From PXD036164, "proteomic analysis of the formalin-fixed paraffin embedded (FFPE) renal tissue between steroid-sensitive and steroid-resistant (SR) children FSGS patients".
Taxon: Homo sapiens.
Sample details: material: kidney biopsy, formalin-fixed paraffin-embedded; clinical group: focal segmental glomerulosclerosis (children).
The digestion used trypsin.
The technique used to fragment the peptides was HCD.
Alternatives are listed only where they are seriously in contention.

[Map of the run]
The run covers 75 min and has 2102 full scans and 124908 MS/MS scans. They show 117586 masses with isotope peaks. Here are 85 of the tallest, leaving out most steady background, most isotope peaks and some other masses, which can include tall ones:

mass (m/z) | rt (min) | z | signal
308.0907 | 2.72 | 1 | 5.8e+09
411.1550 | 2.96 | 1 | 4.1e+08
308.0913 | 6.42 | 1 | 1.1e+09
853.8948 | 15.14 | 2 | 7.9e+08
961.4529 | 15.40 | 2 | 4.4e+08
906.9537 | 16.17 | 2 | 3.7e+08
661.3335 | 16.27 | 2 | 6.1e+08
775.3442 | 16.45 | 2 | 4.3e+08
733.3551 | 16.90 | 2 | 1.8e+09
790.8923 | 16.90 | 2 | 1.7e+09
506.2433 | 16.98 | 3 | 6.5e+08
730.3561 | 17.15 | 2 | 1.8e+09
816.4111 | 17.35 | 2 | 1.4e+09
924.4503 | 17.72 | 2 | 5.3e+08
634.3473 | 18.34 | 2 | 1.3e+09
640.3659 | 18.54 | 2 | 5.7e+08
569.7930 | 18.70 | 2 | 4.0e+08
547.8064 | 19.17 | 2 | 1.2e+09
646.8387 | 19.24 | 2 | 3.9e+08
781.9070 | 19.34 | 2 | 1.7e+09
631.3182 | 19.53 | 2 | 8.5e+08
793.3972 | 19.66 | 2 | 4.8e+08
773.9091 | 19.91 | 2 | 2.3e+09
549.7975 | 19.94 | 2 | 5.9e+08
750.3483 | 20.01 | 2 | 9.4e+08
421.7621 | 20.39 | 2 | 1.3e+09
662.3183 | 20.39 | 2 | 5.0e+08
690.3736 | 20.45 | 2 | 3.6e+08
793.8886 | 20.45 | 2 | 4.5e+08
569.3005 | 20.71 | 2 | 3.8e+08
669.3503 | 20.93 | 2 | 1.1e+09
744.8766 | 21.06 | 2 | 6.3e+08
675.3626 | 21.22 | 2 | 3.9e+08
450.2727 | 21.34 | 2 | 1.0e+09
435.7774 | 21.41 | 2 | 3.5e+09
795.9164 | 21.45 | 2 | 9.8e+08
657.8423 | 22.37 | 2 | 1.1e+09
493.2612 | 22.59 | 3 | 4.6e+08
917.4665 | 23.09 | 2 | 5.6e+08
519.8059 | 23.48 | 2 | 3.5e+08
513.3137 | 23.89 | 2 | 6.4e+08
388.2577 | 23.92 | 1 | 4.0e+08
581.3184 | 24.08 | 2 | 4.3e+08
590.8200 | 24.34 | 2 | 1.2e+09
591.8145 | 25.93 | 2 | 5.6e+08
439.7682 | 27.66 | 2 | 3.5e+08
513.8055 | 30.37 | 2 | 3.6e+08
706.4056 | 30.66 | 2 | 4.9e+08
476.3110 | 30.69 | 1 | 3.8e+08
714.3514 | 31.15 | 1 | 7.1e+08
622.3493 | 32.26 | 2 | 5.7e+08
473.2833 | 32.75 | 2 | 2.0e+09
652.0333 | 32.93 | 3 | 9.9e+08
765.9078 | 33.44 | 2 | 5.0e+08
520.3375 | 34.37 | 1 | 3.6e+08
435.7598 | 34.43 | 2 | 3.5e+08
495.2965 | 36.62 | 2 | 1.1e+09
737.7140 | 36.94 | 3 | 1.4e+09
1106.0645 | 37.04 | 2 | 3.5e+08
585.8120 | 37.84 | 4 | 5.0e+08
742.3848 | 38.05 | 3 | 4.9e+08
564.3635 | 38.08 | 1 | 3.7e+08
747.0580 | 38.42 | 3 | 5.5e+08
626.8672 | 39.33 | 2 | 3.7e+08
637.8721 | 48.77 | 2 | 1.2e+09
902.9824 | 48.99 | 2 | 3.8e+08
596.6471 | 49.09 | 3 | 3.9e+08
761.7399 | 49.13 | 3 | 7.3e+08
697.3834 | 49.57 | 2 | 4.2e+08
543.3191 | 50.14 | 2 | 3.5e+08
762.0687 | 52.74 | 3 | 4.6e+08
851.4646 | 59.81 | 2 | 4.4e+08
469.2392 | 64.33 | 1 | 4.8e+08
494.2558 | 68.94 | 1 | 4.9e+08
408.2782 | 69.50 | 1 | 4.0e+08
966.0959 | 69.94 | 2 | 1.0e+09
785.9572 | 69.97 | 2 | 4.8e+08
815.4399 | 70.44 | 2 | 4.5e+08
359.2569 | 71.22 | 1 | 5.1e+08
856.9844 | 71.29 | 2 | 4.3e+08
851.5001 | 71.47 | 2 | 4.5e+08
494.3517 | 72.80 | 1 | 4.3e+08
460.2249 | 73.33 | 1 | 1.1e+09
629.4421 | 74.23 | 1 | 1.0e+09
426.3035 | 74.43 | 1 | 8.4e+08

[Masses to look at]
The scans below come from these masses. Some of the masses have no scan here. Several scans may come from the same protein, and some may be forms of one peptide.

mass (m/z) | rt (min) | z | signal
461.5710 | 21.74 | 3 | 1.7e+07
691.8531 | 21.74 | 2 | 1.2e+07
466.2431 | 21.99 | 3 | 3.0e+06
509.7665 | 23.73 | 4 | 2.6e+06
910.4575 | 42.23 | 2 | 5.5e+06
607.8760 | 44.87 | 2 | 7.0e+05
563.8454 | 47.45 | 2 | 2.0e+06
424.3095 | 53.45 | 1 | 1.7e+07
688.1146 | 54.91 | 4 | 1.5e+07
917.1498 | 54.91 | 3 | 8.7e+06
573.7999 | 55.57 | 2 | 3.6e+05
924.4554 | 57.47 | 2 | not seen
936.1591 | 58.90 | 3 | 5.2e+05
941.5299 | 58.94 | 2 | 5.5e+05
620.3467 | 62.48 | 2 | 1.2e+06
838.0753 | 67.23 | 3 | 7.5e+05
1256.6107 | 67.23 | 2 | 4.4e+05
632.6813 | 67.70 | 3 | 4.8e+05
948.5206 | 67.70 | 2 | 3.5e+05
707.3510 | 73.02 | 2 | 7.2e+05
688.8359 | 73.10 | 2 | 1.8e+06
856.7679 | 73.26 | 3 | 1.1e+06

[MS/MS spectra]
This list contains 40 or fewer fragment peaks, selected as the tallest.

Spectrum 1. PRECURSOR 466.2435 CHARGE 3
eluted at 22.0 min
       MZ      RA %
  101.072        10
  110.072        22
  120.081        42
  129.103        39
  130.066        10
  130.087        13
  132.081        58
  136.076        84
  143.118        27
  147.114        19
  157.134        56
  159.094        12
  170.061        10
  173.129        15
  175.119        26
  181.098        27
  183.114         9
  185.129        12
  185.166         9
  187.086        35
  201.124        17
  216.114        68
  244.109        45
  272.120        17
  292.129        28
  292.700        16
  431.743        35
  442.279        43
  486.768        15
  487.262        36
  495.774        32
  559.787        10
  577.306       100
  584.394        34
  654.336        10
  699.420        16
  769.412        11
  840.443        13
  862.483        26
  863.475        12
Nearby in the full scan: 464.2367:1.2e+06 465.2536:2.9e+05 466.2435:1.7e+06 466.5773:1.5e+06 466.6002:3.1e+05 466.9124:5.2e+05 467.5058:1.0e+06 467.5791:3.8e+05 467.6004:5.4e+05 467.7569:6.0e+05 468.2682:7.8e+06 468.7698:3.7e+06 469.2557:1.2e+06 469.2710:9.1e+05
Putative peptide: GWYQYDK(me)PLGR (very likely, 90%)
Labelled peaks: y9++ 577.306 | imm Y 136.076 | a2 216.114 | b2 244.109 | y4 442.279 | y8-NH3++ 487.262 | y7++ 431.743 | y5 584.394 | y8++ 495.774 | YQ internal 292.129 | y7 862.483 | y1 175.119 | y5++ 292.700 | y6 699.420 | y8-H2O++ 486.768 | imm W 159.094 | imm Q 101.072

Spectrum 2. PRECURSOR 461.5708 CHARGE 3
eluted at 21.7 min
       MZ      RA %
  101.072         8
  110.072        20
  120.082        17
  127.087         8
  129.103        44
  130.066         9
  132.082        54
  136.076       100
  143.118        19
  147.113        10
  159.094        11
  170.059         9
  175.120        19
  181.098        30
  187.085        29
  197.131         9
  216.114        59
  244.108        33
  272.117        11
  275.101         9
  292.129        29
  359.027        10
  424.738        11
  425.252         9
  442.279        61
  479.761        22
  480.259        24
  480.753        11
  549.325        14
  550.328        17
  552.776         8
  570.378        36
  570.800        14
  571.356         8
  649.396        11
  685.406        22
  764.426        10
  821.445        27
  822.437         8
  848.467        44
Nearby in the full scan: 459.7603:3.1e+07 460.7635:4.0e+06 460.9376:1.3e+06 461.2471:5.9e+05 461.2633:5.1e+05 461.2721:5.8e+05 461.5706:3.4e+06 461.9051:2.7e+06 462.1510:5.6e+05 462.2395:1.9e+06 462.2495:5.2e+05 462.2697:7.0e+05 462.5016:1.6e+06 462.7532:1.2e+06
Compared with scan 1, the neutral mass is about 14.02 Da lighter. Recurring here: that scan's b2, y1 and y4. Moved by the same mass, divided by the ion's charge: that scan's y5 to 570.378, y6 to 685.406, y7 to 848.467, y7++ to 424.738.
Putative peptide: GWYQYDKPLGR (near certain, 99%)
Labelled peaks: imm Y 136.076 | y4 442.279 | a2 216.114 | y7 848.467 | y5 570.378 | b2 244.108 | YQ internal 292.129 | y8-NH3++ 480.259 | y8-H2O++ 479.761 | y6 685.406 | y1 175.120 | y7++ 424.738 | imm W 159.094 | y4-NH3 425.252 | imm Q 101.072

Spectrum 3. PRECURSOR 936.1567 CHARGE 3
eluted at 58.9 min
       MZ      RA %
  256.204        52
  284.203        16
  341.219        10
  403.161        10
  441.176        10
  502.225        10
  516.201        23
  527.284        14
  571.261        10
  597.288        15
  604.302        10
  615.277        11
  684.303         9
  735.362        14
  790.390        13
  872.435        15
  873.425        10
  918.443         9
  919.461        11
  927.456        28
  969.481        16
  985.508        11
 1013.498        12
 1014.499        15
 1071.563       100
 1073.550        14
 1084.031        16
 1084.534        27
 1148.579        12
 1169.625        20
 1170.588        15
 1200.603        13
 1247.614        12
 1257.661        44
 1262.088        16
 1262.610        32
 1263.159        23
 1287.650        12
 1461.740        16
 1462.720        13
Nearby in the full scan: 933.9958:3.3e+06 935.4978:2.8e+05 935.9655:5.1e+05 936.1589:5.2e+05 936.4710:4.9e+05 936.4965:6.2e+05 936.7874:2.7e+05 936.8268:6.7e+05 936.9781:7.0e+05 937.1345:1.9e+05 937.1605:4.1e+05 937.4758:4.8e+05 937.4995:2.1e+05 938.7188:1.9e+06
Putative peptide: (cam)-ILGEGIAASPEHIDVVYLHGYGWPR (long shot, 35%); alternatively another sequence or form (likely, 65%)
Labelled peaks: a2 256.204 | y19++ M+1 1084.534 | y16++ 969.481 | y12 1461.740 | y19++ 1084.031 | y6 735.362 | b5 527.284 | y10 1247.614 | y9 1148.579 | y8 985.508 | b3 341.219

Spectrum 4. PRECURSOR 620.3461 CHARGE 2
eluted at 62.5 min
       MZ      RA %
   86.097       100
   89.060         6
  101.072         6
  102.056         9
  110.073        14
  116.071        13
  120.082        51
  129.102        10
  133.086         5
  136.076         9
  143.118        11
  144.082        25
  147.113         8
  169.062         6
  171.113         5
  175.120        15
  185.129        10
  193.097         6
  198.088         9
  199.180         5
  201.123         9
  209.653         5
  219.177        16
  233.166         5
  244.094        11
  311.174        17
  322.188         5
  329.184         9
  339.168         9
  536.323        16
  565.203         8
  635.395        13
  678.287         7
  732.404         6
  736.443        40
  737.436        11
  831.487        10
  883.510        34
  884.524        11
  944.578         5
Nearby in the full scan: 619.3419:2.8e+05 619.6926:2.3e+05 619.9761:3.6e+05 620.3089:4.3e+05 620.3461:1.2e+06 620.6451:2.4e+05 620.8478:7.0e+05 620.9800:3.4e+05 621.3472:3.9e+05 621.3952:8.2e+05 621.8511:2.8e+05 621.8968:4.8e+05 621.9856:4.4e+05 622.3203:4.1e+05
Putative peptide: EGGLFTVTLFR (near certain, 99%)
Labelled peaks: imm L/I 86.097 | imm F 120.082 | y6 736.443 | y7 883.510 | y4 536.323 | y1 175.120 | y5 635.395 | b3 244.094 | GL-CO internal 143.118 | TV internal 201.123 | a1 102.056 | b4-H2O 339.168 | b2-H2O 169.062 | y2 322.188 | GL internal 171.113

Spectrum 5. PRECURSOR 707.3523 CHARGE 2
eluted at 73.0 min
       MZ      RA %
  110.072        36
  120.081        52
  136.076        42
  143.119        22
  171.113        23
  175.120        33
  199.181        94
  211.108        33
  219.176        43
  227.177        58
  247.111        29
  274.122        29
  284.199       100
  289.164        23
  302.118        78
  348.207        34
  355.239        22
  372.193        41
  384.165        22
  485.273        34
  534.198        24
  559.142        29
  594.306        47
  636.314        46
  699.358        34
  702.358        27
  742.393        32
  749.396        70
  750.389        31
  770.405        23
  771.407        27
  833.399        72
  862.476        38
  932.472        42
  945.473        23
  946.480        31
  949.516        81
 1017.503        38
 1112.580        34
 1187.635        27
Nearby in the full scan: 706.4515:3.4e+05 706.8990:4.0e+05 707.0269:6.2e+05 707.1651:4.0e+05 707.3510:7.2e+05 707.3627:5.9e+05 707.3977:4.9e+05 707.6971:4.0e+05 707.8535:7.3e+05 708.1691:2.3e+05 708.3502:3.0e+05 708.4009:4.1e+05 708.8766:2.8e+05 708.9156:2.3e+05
Putative peptide: (fo)-C(cam)LYSLINEAFR (likely, 70%); alternatively another sequence or form (long shot, 30%)
Labelled peaks: y8 949.516 | b2 302.118 | y6 749.396 | imm F 120.081 | y5 636.314 | imm Y 136.076 | y7 862.476 | y9 1112.580 | y1 175.120 | a2 274.122

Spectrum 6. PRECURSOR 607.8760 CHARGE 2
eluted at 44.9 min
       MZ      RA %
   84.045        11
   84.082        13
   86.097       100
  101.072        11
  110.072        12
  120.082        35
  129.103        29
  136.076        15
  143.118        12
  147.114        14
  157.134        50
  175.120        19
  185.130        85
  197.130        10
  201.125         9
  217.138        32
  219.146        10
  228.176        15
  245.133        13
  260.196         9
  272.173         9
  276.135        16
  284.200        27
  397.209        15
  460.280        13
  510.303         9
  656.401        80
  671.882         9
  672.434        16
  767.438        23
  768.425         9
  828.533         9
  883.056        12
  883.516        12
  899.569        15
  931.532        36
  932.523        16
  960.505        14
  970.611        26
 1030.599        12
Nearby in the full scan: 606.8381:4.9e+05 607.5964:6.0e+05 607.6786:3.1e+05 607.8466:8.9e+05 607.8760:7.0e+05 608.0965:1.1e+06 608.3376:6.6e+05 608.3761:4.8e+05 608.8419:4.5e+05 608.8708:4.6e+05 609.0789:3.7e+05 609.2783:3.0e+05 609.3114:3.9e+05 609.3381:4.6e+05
Putative peptide: MLAAK(fo)TVLAIR (likely, 75%); alternatively another sequence or form (long shot, 25%)
Labelled peaks: imm L/I 86.097 | a2 217.138 | VLA internal 284.200 | y9 970.611 | y1 175.120 | y8 899.569 | b2 245.133 | y7 828.533

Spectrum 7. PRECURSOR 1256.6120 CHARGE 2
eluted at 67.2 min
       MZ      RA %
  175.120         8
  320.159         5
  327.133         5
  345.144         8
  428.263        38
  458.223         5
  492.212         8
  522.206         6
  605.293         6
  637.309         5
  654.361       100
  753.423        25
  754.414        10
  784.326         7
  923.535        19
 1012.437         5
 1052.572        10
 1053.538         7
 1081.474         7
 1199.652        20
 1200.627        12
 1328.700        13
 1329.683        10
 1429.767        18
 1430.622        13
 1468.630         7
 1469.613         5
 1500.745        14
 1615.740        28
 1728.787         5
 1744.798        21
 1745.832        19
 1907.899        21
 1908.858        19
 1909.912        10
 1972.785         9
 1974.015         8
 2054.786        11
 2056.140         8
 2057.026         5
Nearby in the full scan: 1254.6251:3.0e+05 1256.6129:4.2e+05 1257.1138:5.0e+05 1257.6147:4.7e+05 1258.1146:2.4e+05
Putative peptide: IGDTAFYEDATEFEGLVPEPGVR (near certain, 99%)
Labelled peaks: y6 654.361 | y4 428.263 | y7 753.423 | y17 1907.899 | y11 1199.652 | y9 923.535 | y14 1500.745 | y12 1328.700 | y10 1052.572 | y1 175.120 | GDTA internal 345.144 | b6 605.293 | b9 1012.437 | TAF internal 320.159 | b5 458.223

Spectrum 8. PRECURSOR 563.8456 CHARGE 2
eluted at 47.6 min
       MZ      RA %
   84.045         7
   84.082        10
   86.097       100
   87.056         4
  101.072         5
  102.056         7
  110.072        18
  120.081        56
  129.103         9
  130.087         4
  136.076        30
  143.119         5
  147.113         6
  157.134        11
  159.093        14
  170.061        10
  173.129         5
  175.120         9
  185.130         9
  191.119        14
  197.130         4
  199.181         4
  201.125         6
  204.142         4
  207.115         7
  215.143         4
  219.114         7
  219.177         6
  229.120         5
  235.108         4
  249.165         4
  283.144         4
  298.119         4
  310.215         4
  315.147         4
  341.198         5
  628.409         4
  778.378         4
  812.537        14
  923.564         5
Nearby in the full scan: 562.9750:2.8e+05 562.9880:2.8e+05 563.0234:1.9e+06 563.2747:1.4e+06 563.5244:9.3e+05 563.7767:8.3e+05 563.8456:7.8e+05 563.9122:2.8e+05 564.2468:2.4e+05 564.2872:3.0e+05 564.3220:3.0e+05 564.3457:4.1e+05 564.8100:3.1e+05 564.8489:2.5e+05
Putative peptide: WQALLVQIR (very likely, 90%)
Labelled peaks: imm L/I 86.097 | y7 812.537 | imm W 159.093 | y1 175.120 | imm Q-NH3 84.045 | y8-NH3 923.564 | imm Q 101.072 | b2-NH3 298.119 | b2 315.147 | y5 628.409

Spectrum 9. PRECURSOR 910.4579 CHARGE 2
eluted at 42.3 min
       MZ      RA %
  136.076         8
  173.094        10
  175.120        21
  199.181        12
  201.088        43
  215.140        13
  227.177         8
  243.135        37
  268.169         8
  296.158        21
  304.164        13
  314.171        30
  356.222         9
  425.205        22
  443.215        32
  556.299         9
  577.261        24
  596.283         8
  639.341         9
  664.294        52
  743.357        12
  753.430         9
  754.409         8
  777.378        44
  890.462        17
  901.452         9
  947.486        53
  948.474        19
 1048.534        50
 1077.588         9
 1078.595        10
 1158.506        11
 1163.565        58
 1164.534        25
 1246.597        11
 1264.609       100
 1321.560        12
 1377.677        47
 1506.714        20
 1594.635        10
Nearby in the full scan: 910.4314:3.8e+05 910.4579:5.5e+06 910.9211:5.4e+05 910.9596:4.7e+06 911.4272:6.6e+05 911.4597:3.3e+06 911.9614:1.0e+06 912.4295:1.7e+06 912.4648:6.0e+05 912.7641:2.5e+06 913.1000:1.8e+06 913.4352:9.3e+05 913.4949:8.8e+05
Putative peptide: EALELTDTGLLSGSEER (near certain, 99%)
Labelled peaks: y12 1264.609 | y11 1163.565 | y9 947.486 | y6 664.294 | y10 1048.534 | y7 777.378 | b2 201.088 | LE internal 243.135 | b4 443.215 | b3 314.171 | y5 577.261 | b4-H2O 425.205 | b3-H2O 296.158 | y1 175.120 | y8 890.462 | y2 304.164 | LT internal 215.140 | LL-CO internal 199.181 | y12-H2O 1246.597 | a2 173.094 | b5 556.299 | b6-H2O 639.341 | LEL internal 356.222 | prec-H2O++ 901.452 | LL internal 227.177

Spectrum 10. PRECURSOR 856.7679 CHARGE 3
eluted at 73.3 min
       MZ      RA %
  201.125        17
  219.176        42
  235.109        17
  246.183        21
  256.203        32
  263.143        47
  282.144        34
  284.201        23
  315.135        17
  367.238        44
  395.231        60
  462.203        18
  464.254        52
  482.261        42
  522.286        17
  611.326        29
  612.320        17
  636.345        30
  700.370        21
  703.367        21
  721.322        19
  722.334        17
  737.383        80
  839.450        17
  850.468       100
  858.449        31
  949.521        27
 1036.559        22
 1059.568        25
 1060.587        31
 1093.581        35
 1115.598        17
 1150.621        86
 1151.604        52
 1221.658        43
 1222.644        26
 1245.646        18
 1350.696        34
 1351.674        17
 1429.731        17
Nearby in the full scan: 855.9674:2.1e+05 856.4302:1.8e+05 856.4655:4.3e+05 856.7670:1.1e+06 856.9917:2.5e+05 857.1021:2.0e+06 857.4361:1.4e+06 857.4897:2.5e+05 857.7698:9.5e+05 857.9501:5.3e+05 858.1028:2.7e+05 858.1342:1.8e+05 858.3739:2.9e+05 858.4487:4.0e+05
Putative peptide: (pyro)-QVALSFAQDFQEAGGSVLTNFEVK (near certain, 99%)
Labelled peaks: y7 850.468 | y11 1150.621 | y6 737.383 | b4 395.231 | b5-H2O 464.254 | y12 1221.658 | b5 482.261 | y10 1093.581 | y13 1350.696 | b3 282.144 | y5 636.345 | y12++ 611.326 | y8 949.521 | y9 1036.559 | y2 246.183 | b7 700.370 | y4 522.286 | SF internal 235.109 | LS internal 201.125

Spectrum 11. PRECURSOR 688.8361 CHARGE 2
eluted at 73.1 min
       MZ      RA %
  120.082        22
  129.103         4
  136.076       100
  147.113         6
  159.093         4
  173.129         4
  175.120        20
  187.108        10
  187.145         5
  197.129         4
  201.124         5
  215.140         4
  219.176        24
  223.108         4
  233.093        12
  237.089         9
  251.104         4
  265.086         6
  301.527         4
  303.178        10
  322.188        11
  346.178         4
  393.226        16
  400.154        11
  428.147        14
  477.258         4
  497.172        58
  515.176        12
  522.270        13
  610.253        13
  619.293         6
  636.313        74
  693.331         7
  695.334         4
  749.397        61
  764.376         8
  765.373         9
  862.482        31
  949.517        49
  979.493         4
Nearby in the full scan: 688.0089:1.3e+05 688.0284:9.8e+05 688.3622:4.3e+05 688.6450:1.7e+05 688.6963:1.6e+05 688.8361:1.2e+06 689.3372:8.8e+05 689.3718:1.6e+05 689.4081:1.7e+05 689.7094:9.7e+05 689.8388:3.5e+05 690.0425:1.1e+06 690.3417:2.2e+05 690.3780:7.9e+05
Putative peptide: C(triox)LYSLINEAFR (very likely, 85%); alternatively another sequence or form (long shot, 15%)
Labelled peaks: imm Y 136.076 | y5 636.313 | y6 749.397 | b4-H2O 497.172 | y8 949.517 | y7 862.482 | imm F 120.082 | y1 175.120 | y3 393.226 | b3 428.147 | y4 522.270 | b5-H2O 610.253 | YS-H2O internal 233.093 | a3 400.154 | y2 322.188 | a2 237.089 | b2 265.086 | SL internal 201.124 | YS-CO internal 223.108 | YS internal 251.104 | SL-CO internal 173.129

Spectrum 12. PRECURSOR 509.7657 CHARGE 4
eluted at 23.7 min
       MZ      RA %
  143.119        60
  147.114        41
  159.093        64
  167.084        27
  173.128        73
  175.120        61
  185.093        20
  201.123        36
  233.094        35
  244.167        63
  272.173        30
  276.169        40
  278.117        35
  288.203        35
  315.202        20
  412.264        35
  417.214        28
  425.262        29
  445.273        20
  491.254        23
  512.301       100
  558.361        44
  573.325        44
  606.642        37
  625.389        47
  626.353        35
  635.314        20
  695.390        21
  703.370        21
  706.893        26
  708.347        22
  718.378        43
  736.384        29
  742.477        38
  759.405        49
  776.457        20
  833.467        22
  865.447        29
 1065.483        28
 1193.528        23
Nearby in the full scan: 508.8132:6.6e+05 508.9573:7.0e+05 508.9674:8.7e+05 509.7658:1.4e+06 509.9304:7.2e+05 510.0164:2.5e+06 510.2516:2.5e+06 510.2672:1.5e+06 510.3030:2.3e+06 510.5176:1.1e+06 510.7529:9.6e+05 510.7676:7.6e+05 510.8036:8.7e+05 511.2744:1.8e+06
Putative peptide: (cam)-ISIEMHGTLEDQLSHLR (long shot, 20%); alternatively ISIEM(cam)HGTLEDQLSHLR (long shot, 5%); alternatively ISIEMH(cam)GTLEDQLSHLR (long shot, 5%); alternatively another sequence or form (likely, 70%)
The fragments leave the site open.
Labelled peaks, assuming the first: y4 512.301 | y1 175.120 | a1 143.119 | y5 625.389 | y2 288.203 | y3 425.262 | y12++ 703.370

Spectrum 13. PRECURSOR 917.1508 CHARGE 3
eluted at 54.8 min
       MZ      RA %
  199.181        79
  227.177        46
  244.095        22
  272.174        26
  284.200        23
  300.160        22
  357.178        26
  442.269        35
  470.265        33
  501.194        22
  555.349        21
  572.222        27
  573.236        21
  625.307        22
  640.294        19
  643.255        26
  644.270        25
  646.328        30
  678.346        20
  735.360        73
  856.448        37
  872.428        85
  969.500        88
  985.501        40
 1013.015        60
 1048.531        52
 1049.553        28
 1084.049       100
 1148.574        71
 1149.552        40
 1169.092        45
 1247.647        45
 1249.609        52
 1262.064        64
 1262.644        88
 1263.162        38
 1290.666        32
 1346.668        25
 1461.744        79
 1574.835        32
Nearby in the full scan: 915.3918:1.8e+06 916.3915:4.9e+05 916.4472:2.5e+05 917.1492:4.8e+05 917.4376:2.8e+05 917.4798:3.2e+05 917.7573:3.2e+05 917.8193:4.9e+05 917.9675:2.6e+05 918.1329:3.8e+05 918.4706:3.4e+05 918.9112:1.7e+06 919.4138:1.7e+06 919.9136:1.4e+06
Putative peptide: ILGEGIAASPEHIDVVYLHGYGWPR (near certain, 99%)
Labelled peaks: y19++ 1084.049 | y16++ 969.500 | y7 872.428 | y12 1461.744 | a2 199.181 | y6 735.360 | y9 1148.574 | y17++ 1013.015 | y18++ 1048.531 | b2 227.177 | y10 1247.647 | y21++ 1169.092 | y8 985.501 | y14++ 856.448 | a5 442.269 | b5 470.265 | y13 1574.835 | y2 272.174 | LGEG internal 357.178 | b3 284.200 | LGE internal 300.160 | GEG internal 244.095 | y5 678.346

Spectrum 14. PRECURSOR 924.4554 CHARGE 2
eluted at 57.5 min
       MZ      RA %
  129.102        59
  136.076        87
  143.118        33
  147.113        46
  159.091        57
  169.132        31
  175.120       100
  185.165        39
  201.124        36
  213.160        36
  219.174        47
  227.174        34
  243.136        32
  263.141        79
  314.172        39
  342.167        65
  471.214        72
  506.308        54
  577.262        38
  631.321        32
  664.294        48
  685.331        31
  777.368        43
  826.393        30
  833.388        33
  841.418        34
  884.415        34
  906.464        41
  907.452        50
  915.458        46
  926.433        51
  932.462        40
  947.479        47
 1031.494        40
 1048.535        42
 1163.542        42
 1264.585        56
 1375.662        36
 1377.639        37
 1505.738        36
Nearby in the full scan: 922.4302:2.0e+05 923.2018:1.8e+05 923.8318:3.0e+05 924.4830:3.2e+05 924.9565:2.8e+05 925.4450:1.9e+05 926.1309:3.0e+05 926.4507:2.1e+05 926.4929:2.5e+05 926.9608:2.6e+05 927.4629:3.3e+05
Against scan 9, this peptide measures about 28.00 Da heavier. Shared peaks include scan 9's y1, y5, y6, y7, y9, y10, y11 and y12. Moved by the same mass: scan 9's b3 to 342.167, b4 to 471.214.
Putative peptide: (fo)-EALELTDTGLLSGSEER (very likely, 90%)
Labelled peaks: y1 175.120 | b4 471.214 | b3 342.167 | y12 1264.585 | y6 664.294 | y9 947.479 | prec-H2O++ 915.458 | y7 777.368 | y10 1048.535 | y11 1163.542 | y10-NH3 1031.494 | a3 314.172 | y5 577.262 | b6 685.331

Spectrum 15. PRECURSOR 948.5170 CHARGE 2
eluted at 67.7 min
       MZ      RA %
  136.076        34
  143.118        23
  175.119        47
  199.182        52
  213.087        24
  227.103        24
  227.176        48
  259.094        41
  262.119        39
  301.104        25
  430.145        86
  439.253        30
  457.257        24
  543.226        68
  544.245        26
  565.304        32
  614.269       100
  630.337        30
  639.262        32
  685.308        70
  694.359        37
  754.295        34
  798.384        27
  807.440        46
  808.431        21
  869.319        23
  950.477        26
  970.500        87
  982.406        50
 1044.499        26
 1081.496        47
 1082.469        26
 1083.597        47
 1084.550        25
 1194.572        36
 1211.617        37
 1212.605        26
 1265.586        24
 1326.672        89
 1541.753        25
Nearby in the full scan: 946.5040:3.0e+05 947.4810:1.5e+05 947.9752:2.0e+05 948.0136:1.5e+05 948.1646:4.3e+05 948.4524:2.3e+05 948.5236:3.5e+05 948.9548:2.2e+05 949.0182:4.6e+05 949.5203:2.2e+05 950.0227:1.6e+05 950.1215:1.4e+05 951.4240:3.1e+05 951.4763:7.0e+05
Putative peptide: LLETIDQLYLEYAK(fo)R (very likely, 90%)
Labelled peaks: y10 1326.672 | y7 970.500 | a2 199.182 | b2 227.176 | y1 175.119 | y8 1083.597 | y6 807.440 | y5 694.359 | imm Y 136.076 | y4 565.304 | b4-H2O 439.253

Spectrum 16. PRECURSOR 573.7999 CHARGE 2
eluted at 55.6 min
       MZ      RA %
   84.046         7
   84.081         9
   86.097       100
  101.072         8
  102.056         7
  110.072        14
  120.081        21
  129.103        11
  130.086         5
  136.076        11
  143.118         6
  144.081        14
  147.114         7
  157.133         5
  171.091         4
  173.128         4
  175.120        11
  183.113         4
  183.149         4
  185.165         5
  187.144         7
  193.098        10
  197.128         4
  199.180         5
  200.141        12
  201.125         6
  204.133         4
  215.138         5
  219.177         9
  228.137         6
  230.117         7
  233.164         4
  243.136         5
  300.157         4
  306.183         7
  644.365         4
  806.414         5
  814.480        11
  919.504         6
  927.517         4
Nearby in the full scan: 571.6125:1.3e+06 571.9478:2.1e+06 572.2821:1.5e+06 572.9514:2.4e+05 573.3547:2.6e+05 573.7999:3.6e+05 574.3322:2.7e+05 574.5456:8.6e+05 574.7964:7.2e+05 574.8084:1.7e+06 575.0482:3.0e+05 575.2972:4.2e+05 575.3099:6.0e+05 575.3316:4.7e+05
Putative peptide: no peptide assigned

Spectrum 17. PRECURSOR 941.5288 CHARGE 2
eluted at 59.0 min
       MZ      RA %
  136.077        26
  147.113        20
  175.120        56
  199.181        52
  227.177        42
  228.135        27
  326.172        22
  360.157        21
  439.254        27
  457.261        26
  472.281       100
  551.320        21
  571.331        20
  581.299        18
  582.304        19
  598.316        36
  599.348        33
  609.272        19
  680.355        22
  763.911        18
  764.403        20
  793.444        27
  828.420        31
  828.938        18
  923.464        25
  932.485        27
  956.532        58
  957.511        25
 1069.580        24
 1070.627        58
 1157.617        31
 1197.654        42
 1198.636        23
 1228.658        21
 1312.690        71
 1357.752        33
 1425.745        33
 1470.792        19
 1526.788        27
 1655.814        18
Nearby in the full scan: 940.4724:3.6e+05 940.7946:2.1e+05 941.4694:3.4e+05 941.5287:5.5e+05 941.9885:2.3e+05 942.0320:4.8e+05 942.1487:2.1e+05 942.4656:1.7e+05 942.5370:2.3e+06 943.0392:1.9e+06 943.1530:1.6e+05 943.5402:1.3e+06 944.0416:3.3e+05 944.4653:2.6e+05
Relative to scan 15, the neutral mass is about 13.98 Da lighter. The peaks in common include scan 15's b2 and y1. Moved by the same mass: that scan's y4 to 551.320, y7 to 956.532, y10 to 1312.690.
Putative peptide: LLETIDQLYLEYAK(me)R (very likely, 85%); alternatively another sequence or form (long shot, 15%)
Labelled peaks: y10 1312.690 | y7 956.532 | y1 175.120 | a2 199.181 | y9 1197.654 | b2 227.177 | y11 1425.745 | y13++ 828.420 | b4-H2O 439.254 | y12 1526.788 | y6 793.444 | imm Y 136.077 | b4 457.261 | y8 1069.580 | y5 680.355 | y4 551.320 | y12++ 763.911

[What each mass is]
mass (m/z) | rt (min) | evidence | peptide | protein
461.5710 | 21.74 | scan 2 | GWYQYDKPLGR | EHHADH
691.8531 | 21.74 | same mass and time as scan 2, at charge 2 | GWYQYDKPLGR | EHHADH
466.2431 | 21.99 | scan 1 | GWYQYDK(me)PLGR | EHHADH
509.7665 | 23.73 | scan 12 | (cam)-ISIEMHGTLEDQLSHLR (only a guess) | ACTN1, if the peptide is right
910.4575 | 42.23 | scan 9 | EALELTDTGLLSGSEER | DYNC1H1
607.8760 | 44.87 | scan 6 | MLAAK(fo)TVLAIR (uncertain) | NOP58, if the peptide is right
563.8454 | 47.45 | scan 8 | WQALLVQIR | DYNC1H1
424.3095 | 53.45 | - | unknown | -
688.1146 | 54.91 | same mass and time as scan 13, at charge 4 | ILGEGIAASPEHIDVVYLHGYGWPR | EHHADH
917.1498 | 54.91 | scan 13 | ILGEGIAASPEHIDVVYLHGYGWPR | EHHADH
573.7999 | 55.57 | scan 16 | unknown | -
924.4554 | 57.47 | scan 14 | (fo)-EALELTDTGLLSGSEER | DYNC1H1
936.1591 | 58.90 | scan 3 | (cam)-ILGEGIAASPEHIDVVYLHGYGWPR (only a guess) | EHHADH, if the peptide is right
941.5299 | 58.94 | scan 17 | LLETIDQLYLEYAK(me)R | ACTN1
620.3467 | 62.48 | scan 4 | EGGLFTVTLFR | ATP6V1C2
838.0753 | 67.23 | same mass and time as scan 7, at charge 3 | IGDTAFYEDATEFEGLVPEPGVR | SLC26A1
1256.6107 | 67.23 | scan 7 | IGDTAFYEDATEFEGLVPEPGVR | SLC26A1
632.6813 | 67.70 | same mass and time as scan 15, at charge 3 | LLETIDQLYLEYAK(fo)R | ACTN1
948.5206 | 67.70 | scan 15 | LLETIDQLYLEYAK(fo)R | ACTN1
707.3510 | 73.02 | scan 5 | (fo)-C(cam)LYSLINEAFR (uncertain) | EHHADH, if the peptide is right
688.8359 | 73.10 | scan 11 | C(triox)LYSLINEAFR | EHHADH
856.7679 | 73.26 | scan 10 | (pyro)-QVALSFAQDFQEAGGSVLTNFEVK | L2HGDH

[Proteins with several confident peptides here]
- Scans 1, 2, 11 and 13: 3 peptides of Peroxisomal bifunctional enzyme (EHHADH, Q08426). These scans cover residues 578-588 and 623-658 of its 723 residues. Scans 3 and 5 may belong here too.
- Scans 8, 9 and 14: 2 peptides of Cytoplasmic dynein 1 heavy chain 1 (DYNC1H1, Q14204). These scans cover residues 1079-1087 and 1302-1318 of its 4646 residues.